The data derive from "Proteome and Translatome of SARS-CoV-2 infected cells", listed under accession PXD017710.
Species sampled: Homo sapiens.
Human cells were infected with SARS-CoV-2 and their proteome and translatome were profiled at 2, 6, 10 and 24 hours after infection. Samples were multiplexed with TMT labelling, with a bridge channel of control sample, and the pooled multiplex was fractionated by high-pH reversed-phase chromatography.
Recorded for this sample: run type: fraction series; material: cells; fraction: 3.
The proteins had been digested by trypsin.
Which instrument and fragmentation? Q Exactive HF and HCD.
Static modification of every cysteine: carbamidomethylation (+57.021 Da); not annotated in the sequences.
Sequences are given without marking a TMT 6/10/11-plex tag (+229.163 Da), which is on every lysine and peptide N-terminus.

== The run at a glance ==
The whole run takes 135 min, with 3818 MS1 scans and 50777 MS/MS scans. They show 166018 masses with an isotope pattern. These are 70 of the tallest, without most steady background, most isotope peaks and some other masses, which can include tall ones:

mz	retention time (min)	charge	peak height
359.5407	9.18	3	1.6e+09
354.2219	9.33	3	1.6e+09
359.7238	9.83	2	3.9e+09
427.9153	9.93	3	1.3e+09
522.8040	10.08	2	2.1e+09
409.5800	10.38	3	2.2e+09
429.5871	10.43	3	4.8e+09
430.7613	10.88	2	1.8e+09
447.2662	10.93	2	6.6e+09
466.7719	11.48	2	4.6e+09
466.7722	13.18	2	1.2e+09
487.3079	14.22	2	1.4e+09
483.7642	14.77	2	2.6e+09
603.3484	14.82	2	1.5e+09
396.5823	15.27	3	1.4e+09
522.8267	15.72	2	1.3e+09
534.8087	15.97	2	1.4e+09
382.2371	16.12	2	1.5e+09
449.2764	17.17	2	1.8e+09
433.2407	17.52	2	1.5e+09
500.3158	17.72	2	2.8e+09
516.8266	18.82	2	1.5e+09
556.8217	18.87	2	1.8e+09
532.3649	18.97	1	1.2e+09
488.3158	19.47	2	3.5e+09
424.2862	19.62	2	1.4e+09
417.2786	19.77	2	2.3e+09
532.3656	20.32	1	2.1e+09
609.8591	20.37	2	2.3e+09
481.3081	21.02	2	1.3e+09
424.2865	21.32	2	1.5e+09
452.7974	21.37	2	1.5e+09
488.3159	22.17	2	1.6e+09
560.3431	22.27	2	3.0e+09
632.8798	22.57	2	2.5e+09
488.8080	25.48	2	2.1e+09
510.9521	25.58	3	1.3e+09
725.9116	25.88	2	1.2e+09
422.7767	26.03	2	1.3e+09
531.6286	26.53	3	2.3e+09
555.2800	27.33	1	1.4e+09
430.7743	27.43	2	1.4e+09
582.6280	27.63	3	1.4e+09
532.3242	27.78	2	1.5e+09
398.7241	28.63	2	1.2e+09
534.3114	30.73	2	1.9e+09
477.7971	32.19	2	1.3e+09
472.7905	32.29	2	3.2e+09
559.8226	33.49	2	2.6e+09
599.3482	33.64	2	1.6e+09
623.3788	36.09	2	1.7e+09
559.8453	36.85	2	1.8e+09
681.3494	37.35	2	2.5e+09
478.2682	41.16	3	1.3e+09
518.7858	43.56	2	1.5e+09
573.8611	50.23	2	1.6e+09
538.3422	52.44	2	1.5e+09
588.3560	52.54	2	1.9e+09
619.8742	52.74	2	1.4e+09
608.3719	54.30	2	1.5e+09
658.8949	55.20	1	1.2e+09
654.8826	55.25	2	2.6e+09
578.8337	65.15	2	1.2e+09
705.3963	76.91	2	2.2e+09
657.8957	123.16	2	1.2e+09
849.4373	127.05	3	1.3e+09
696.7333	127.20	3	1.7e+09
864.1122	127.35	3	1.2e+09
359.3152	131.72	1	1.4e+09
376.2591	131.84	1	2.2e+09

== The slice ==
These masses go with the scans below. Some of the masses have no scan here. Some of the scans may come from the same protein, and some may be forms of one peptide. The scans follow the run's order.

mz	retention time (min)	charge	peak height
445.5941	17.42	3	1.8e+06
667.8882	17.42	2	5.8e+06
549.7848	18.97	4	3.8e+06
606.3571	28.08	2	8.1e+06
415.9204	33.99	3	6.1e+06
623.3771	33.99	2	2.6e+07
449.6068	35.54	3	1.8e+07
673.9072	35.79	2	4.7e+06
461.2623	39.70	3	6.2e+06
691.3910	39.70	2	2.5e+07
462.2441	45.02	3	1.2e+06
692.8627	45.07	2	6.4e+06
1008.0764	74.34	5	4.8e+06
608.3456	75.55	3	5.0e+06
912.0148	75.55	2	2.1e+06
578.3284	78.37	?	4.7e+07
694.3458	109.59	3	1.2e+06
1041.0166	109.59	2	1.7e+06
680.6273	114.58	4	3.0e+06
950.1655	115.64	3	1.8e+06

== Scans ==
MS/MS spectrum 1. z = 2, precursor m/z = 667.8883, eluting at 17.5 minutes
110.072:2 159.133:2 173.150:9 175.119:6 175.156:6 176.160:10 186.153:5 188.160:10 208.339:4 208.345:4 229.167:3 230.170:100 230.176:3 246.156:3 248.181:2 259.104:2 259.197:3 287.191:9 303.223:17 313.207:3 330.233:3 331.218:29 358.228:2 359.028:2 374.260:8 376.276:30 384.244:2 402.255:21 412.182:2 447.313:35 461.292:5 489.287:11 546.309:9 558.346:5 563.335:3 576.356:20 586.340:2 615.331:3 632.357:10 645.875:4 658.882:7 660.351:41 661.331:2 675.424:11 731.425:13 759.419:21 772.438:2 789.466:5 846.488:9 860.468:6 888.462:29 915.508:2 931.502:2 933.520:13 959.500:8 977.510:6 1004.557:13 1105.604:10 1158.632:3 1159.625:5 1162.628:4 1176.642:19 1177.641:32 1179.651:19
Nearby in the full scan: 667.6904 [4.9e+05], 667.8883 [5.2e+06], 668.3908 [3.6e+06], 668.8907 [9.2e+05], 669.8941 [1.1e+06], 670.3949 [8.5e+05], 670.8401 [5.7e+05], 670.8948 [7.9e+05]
Peaks accounted for:
y1 376.276
y2 447.313
y3 576.356
y4 675.424
y5 789.466
y6 846.488
y7 933.520
y8 1004.557
b1 331.218
b2 402.255
b3 489.287
b4 546.309
b5 660.351
b6 759.419
b7 888.462
b8 959.500
y3-18 558.346
y5-17 772.438
y7-18 915.508
b2-18 384.244
a1 303.223
a2 374.260
a3 461.292
a5 632.357
a6 731.425
a7 860.468
a8 931.502
precursor-18^2 658.882
int. SGN 259.104
cleaved tag 230.170
Top candidate: TASGNVEAK [almost certain, 99%]
Source protein: Metastasis-associated protein MTA3 (MTA3, Q9BTC8)

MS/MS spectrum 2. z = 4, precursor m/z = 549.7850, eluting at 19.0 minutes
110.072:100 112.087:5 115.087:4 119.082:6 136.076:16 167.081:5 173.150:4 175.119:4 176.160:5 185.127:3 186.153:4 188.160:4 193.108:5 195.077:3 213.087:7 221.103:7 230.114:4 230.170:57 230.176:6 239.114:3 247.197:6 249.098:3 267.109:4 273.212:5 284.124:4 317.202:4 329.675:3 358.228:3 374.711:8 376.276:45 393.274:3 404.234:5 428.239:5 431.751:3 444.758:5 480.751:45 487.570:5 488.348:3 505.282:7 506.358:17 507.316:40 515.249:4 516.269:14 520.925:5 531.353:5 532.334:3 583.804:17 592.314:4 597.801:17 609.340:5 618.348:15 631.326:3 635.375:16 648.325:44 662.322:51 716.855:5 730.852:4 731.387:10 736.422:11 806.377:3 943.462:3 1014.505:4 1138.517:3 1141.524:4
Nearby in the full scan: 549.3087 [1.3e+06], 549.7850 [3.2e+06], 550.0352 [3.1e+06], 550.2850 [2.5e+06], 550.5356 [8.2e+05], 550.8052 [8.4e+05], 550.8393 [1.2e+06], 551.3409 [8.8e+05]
Peaks accounted for:
y1 376.276
y2 507.316
y3 635.375
y4 736.422
b1 317.202
b2 404.234
b3 505.282
b4 592.314
b5^2 374.711
b7^2 480.751
b8^2 516.269
b9^2 597.801
b10^2 662.322
b11^2 730.852
b11^3 487.570
y3-17 618.348
y5-18^2 428.239
b5-17 731.387
b7-17 943.462
b8-17 1014.505
int. PD 213.087
int. HT-18 221.103
int. TQ 230.114
int. HT 239.114
int. EH-18 249.098
int. EH 267.109
int. PDA 284.124
H immonium 110.072
R-17 immonium 112.087
Y immonium 136.076
cleaved tag 230.170
Top candidate: SSTSRPDAYEHTQMK [almost certain, 99%]
Source protein: B-cell receptor-associated protein 29 (BCAP29, Q9UHQ4)

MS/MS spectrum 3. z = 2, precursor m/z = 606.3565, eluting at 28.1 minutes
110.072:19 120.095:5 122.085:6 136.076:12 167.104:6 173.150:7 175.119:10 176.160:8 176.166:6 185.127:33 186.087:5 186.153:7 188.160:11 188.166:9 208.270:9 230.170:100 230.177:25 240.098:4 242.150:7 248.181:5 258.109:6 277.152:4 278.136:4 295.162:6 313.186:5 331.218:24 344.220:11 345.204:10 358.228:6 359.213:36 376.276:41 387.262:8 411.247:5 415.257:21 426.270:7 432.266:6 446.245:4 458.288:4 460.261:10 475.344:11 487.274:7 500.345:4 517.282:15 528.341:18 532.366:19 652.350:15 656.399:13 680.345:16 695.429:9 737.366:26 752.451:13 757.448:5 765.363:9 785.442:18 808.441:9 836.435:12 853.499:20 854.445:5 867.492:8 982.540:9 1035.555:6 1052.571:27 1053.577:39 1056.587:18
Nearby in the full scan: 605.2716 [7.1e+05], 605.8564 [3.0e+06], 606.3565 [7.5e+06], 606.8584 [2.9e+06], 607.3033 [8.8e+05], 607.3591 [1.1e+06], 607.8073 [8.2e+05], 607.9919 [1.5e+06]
Peaks accounted for:
y1 376.276
y2 475.344
y3 532.366
y4 695.429
y5 752.451
y6 853.499
b1 359.213
b2 460.261
b3 517.282
b4 680.345
b5 737.366
b6 836.435
a1 331.218
a2 432.266
a4 652.350
a6 808.441
Y immonium 136.076
cleaved tag 230.170
Top candidate: ETGYGVK [almost certain, 99%]
Source protein: Beta/gamma crystallin domain-containing protein 1 (CRYBG1, Q9Y4K1)

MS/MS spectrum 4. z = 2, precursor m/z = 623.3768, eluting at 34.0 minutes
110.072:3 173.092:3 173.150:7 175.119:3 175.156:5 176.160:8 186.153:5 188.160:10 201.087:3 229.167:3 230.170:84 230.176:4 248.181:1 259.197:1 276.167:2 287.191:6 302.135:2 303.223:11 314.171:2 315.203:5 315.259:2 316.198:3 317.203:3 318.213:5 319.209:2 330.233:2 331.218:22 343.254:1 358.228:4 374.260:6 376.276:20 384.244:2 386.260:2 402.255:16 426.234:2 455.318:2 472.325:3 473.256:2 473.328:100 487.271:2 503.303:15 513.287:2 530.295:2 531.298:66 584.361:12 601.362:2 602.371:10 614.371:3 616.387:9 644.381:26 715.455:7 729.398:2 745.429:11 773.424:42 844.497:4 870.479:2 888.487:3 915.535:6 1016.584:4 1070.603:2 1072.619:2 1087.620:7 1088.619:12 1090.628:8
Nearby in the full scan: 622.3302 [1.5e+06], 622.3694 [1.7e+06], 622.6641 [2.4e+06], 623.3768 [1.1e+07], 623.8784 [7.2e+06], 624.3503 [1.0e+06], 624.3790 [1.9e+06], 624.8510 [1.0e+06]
Peaks accounted for:
y1 376.276
y2 473.328
y3 602.371
y4 715.455
y4^2 358.228
y5 844.497
y6 915.535
b1 331.218
b2 402.255
b3 531.298
b4 644.381
b5 773.424
b6 870.479
y2-18 455.318
y3-18 584.361
b2-18 384.244
b3-18 513.287
a1 303.223
a2 374.260
a3 503.303
a4 616.387
a5 745.429
precursor-18^2 614.371
int. AE-28 173.092
int. AE 201.087
int. AEI 314.171
cleaved tag 230.170
Top candidate: TAEIEPK [almost certain, 99%]
Source protein: Basal cell adhesion molecule (BCAM, P50895)

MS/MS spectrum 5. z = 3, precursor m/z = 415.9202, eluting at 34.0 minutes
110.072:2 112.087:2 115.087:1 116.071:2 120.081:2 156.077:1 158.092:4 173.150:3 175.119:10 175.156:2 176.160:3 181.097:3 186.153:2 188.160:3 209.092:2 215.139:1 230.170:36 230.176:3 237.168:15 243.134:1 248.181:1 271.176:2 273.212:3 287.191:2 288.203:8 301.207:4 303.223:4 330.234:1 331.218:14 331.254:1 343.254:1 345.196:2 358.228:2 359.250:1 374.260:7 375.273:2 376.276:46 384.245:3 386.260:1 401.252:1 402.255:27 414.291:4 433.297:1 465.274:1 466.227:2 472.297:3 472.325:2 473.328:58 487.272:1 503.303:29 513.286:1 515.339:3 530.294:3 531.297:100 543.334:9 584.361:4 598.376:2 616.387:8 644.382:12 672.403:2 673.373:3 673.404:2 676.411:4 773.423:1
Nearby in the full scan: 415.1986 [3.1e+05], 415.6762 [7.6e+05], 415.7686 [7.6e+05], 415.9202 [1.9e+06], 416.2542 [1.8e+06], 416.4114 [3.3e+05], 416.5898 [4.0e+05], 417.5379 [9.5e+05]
Same neutral mass as scan 4, at another charge and at about the same time. The peaks in common include that scan's b1, b2, b3, b4, b5, y1, y2 and y4^2.
Peaks accounted for:
y1 376.276
y2 473.328
y2^2 237.168
y4^2 358.228
b1 331.218
b2 402.255
b3 531.297
b4 644.382
b5 773.423
y1-17 359.250
y3-18 584.361
b2-18 384.245
b3-18 513.286
a1 303.223
a2 374.260
a3 503.303
a4 616.387
int. EI-28 215.139
int. EI 243.134
cleaved tag 230.170
Top candidate: TAEIEPK [almost certain, 99%]
Source protein: Basal cell adhesion molecule (BCAM, P50895)

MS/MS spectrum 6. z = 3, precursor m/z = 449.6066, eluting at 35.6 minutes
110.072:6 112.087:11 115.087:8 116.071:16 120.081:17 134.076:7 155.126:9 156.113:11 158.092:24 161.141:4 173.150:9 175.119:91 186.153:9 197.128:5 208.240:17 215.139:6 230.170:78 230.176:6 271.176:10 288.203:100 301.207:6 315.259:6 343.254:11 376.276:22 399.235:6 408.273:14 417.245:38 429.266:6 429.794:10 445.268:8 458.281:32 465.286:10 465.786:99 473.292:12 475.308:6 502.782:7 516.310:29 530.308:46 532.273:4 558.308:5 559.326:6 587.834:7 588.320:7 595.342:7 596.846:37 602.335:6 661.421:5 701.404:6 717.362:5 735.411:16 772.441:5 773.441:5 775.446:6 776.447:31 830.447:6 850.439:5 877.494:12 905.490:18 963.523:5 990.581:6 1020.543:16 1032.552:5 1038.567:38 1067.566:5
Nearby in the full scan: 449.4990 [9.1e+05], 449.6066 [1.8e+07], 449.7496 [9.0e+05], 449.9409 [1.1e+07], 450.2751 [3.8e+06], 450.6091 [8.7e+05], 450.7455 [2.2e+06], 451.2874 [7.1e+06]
Peaks accounted for:
y1 175.119
y2 288.203
y3 417.245
y4 532.273
y5^2 445.268
y6^2 502.782
b1 343.254
b2 458.281
b3^2 408.273
b4^2 465.786
b5^2 530.308
y1-17 158.092
y2-17 271.176
y3-18 399.235
a1 315.259
int. DK 473.292
int. DKD 588.320
int. KDE 602.335
int. DKDE 717.362
R-17 immonium 112.087
cleaved tag 230.170
Top candidate: LDKDEIR [almost certain, 99%]
Source protein: Reticulocalbin-1 (RCN1, Q15293)

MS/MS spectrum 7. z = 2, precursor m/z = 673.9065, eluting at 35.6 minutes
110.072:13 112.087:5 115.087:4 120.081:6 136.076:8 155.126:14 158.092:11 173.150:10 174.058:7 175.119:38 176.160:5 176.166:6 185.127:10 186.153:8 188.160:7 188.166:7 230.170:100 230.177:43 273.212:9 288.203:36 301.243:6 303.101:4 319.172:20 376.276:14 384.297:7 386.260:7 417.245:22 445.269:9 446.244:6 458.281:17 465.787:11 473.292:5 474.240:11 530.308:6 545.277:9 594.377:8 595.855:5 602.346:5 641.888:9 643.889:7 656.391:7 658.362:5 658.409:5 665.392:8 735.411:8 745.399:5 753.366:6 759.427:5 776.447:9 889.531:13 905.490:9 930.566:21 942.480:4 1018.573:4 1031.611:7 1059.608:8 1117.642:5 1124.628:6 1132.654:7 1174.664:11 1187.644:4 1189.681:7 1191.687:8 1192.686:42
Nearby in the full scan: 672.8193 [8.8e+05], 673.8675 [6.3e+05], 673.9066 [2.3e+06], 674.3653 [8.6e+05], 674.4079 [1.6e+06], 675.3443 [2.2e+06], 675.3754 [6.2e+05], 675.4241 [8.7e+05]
Same neutral mass as scan 6, in a different charge state and at about the same time. The peaks in common include scan 6's b2, b4^2, b5^2, y1, y2, y3 and y5^2.
Peaks accounted for:
y1 175.119
y2 288.203
y3 417.245
y5 889.531
y5^2 445.269
b2 458.281
b4 930.566
b4^2 465.787
b5 1059.608
b5^2 530.308
y1-17 158.092
a5 1031.611
precursor-17^2 665.392
R-17 immonium 112.087
cleaved tag 230.170
Top candidate: LDKDEIR [more likely than not, 70%] or none of these [less likely, 30%]
Source protein: Reticulocalbin-1 (RCN1, Q15293), if the peptide is right

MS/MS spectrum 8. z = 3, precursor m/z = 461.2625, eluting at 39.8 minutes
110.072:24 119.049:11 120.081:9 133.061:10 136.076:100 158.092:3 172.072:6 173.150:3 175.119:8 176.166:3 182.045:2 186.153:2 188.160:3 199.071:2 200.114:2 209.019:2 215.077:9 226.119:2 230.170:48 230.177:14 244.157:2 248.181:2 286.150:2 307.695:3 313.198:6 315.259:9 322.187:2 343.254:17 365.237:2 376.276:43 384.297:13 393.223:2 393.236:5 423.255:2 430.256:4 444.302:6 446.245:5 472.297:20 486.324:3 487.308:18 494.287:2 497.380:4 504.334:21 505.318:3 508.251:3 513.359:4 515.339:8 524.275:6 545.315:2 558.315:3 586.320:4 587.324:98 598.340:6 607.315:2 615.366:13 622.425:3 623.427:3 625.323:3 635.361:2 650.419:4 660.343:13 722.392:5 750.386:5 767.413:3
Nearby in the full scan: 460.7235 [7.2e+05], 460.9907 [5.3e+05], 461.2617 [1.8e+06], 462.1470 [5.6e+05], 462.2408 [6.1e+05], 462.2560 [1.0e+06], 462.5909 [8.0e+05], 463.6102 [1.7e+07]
Peaks accounted for:
y1 376.276
y2 504.334
b1 343.254
b2 472.297
b3 587.324
b4 750.386
y2-18 486.324
y2-17 487.308
y2-17^2 244.157
y3-17 615.366
a1 315.259
a2 444.302
a4 722.392
Y immonium 136.076
cleaved tag 230.170
Top candidate: LEDYQQK [highly likely, 90%]
Source protein: Nuclear pore complex protein Nup160 (NUP160, Q12769)

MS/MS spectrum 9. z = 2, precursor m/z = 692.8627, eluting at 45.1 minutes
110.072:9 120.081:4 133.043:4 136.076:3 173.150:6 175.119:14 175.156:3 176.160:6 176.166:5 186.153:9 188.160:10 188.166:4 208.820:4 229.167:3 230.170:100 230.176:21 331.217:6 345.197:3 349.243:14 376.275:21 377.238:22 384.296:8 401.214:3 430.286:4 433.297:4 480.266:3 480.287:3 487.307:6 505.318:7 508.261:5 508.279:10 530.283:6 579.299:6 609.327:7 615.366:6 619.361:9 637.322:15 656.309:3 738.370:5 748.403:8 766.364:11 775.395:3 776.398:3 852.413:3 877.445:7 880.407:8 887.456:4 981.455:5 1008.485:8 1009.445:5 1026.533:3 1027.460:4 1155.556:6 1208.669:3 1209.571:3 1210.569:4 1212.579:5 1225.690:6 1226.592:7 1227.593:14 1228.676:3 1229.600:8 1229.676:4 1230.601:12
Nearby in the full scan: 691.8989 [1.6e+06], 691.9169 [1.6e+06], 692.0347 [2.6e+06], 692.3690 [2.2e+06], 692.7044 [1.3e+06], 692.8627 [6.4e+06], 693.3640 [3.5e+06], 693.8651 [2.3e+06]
Peaks accounted for:
y1 376.275
y2 505.318
y3 619.361
y4 748.403
y5 877.445
y6 1008.485
b1 377.238
b2 508.279
b3 637.322
b4 766.364
b5 880.407
b6 1009.445
y2-18 487.307
a1 349.243
a2 480.287
a3 609.327
a4 738.370
a5 852.413
a6 981.455
F immonium 120.081
cleaved tag 230.170
Top candidate: FMEENEK [almost certain, 99%]
Source protein: B-cell receptor-associated protein 29 (BCAP29, Q9UHQ4)

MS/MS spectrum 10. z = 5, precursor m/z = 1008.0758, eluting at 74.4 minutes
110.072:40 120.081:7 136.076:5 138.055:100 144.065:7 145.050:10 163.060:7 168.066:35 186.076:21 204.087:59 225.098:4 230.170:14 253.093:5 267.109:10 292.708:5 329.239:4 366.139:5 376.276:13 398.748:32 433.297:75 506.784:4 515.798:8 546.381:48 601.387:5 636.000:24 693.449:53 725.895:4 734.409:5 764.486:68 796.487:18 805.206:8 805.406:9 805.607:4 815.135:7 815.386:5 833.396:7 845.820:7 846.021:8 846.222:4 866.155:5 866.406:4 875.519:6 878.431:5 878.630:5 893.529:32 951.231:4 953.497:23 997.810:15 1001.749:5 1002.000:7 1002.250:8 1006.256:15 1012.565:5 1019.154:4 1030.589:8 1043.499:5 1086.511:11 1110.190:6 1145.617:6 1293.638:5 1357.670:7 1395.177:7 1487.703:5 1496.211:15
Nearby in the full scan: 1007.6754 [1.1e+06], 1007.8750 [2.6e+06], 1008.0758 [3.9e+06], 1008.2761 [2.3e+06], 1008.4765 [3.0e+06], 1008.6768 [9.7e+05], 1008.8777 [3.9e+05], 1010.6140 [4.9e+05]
Peaks accounted for: no ion series assigned
Top candidate: no peptide assigned

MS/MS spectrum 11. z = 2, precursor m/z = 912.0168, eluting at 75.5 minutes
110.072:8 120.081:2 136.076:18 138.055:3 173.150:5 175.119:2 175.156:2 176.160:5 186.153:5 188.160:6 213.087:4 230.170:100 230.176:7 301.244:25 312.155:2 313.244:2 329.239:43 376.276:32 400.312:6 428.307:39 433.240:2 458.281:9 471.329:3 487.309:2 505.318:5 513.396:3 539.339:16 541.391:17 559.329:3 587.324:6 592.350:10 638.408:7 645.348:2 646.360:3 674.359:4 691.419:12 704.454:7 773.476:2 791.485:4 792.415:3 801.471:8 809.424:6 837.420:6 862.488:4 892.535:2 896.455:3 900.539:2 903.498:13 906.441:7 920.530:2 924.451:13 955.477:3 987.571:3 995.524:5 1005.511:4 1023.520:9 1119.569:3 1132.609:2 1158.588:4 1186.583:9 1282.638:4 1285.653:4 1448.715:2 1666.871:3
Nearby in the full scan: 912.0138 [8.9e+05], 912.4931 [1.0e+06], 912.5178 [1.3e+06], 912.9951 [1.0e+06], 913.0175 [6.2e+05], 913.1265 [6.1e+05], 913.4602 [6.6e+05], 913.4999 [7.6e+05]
Peaks accounted for:
y1 376.276
y2 505.318
y3 592.350
y4 691.419
y6 903.498
y8 1119.569
y9 1282.638
b1 329.239
b2 428.307
b3 541.391
b4 704.454
b5 791.485
b6 920.530
b8 1132.609
y2-18 487.309
b5-18 773.476
a1 301.244
a2 400.312
a3 513.396
a6 892.535
int. PD 213.087
int. PDV 312.155
Y immonium 136.076
cleaved tag 230.170
Top candidate: VVIYSEPDVSEK [almost certain, 99%]
Source protein: Beta/gamma crystallin domain-containing protein 1 (CRYBG1, Q9Y4K1)

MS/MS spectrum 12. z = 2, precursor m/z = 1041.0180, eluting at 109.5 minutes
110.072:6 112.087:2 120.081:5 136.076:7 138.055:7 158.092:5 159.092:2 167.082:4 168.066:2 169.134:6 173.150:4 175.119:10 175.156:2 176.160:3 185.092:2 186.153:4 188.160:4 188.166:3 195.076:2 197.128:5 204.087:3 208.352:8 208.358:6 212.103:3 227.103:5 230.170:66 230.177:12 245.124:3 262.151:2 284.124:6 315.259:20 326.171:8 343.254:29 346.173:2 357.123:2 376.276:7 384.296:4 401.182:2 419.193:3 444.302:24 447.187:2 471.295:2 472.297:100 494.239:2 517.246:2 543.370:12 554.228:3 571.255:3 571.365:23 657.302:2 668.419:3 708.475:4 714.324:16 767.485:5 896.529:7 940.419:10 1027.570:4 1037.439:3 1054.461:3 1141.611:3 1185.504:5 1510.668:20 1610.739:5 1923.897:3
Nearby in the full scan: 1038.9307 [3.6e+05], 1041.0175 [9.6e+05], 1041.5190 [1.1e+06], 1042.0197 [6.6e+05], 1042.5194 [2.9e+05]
Peaks accounted for:
y1 175.119
y2 262.151
y4 494.239
y5 657.302
y6 714.324
y8 940.419
y9 1054.461
y10 1185.504
y13 1510.668
b1 343.254
b2 472.297
b3 571.365
b4 668.419
b5 767.485
b6 896.529
b7 1027.570
b8 1141.611
y1-17 158.092
y2-17 245.124
y3-17 346.173
y9-17 1037.439
a1 315.259
a2 444.302
a3 543.370
int. VP-28 169.134
int. VP 197.128
int. NP 212.103
int. PE 227.103
int. PEG 284.124
int. EVP 326.171
int. PEGY 447.187
int. PVEMN 571.255
R-17 immonium 112.087
Y immonium 136.076
cleaved tag 230.170
Top candidate: LEVPVEMNPEGYMTSR [almost certain, 99%]
Source protein: Basal cell adhesion molecule (BCAM, P50895)

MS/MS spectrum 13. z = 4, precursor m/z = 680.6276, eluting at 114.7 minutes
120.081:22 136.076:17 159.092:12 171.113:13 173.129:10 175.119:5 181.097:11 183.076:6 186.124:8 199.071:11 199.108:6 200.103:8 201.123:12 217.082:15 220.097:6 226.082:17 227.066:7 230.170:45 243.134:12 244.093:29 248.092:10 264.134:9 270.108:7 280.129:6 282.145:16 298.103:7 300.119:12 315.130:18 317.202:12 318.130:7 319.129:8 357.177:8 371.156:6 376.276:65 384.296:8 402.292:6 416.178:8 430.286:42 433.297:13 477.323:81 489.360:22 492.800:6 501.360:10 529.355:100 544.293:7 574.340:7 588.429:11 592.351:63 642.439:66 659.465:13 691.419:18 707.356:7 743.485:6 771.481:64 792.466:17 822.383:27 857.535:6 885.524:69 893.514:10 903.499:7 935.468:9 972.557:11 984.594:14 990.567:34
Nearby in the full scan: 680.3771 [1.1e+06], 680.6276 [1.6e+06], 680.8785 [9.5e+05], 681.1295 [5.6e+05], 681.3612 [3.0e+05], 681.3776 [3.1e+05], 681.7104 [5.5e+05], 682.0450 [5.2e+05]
Peaks accounted for:
y1 376.276
y2 477.323
y3 592.351
y4 691.419
y5 792.466
y6 893.514
y7 990.567
b1 317.202
b2 430.286
b3 529.355
b4 642.439
b5 771.481
b6 885.524
b7 984.594
y3-18 574.340
y7-18 972.557
a2 402.292
a3 501.360
a5 743.485
a6 857.535
int. PT-28 171.113
int. VT-28 173.129
int. PT-18 181.097
int. TD-18 199.071
int. PT 199.108
int. AQ 200.103
int. VT 201.123
int. TD 217.082
int. EN-18 226.082
int. LE 243.134
int. EN 244.093
int. TDT-18 300.119
int. AQD 315.130
int. TDT 318.130
int. LEN 357.177
int. DTAQ 416.178
cleaved tag 230.170
Top candidate: SLVLENVTDTAQDIPTTVDTK at M+1 [almost certain, 99%]
Source protein: Beta/gamma crystallin domain-containing protein 1 (CRYBG1, Q9Y4K1)

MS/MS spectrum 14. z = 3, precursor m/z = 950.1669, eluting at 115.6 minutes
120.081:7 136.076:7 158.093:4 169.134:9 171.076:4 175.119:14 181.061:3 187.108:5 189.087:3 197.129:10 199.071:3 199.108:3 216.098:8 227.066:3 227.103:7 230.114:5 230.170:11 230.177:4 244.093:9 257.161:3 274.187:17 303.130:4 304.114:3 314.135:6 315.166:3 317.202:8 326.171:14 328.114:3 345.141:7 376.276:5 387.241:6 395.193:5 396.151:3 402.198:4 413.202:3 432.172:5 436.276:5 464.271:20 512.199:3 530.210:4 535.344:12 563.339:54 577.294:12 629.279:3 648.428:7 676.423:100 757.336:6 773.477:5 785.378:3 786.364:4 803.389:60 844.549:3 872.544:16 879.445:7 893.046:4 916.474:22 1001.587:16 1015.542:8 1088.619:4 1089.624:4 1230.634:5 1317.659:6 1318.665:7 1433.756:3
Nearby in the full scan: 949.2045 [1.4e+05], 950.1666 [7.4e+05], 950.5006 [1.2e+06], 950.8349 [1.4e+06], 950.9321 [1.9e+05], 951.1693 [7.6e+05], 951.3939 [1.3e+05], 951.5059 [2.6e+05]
Peaks accounted for:
y1 175.119
y2 274.187
y5 577.294
y7 803.389
y7^2 402.198
y8 916.474
y9 1015.542
y11 1230.634
y12 1317.659
b1 317.202
b2 464.271
b3 563.339
b4 676.423
b5 773.477
b6 872.544
b7 1001.587
b8 1088.619
y1-17 158.093
y2-17 257.161
y7-18 785.378
y7-17 786.364
a2 436.276
a3 535.344
a4 648.428
a6 844.549
int. PV-28 169.134
int. ST-18 171.076
int. VS 187.108
int. ST 189.087
int. PV 197.129
int. PE-28 199.108
int. SQ 216.098
int. PE 227.103
int. TQ 230.114
int. QD 244.093
int. SSQ 303.130
int. ESS 304.114
int. PES 314.135
int. SQV 315.166
int. PVE 326.171
int. TQD 345.141
int. PVES 413.202
int. STQD 432.172
int. PESSE 530.210
int. PESSEV 629.279
F immonium 120.081
cleaved tag 230.170
b8 13C 1089.624
y12 13C 1318.665
Top candidate: SFVLPVESTQDVSSQVIPESSEVR [almost certain, 99%]
Source protein: Beta/gamma crystallin domain-containing protein 1 (CRYBG1, Q9Y4K1)

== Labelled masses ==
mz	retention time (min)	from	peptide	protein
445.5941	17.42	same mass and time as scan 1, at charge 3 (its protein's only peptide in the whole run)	TASGNVEAK	MTA3 (rests on one peptide)
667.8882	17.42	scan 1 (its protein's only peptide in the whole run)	TASGNVEAK	MTA3 (rests on one peptide)
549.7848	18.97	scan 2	SSTSRPDAYEHTQMK	BCAP29
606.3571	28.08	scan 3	ETGYGVK	CRYBG1
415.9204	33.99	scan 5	TAEIEPK	BCAM
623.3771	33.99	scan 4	TAEIEPK	BCAM
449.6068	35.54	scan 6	LDKDEIR	RCN1
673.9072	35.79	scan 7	LDKDEIR (uncertain)	RCN1, if the peptide is right
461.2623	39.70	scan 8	LEDYQQK	NUP160
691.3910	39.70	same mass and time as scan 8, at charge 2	LEDYQQK	NUP160
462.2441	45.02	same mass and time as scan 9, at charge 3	FMEENEK	BCAP29
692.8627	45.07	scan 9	FMEENEK	BCAP29
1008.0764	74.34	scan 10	not assigned	-
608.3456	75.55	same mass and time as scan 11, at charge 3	VVIYSEPDVSEK	CRYBG1
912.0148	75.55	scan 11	VVIYSEPDVSEK	CRYBG1
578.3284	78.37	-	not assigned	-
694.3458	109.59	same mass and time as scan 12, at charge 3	LEVPVEMNPEGYMTSR	BCAM
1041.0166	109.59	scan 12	LEVPVEMNPEGYMTSR	BCAM
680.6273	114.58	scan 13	SLVLENVTDTAQDIPTTVDTK at M+1	CRYBG1
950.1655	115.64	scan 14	SFVLPVESTQDVSSQVIPESSEVR	CRYBG1

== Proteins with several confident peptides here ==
- Scans 2 and 9: 2 peptides of B-cell receptor-associated protein 29 (BCAP29, Q9UHQ4). These scans cover residues 82-96 and 151-157 of its 241 residues.
- Scans 3, 11, 13 and 14: 4 peptides of Beta/gamma crystallin domain-containing protein 1 (CRYBG1, Q9Y4K1). These scans cover residues 825-845, 959-982, 1432-1443 and 1755-1761 of its 2131 residues.
- Scans 4, 5 and 12: 2 peptides of Basal cell adhesion molecule (BCAM, P50895). These scans cover residues 192-207 and 452-458 of its 628 residues.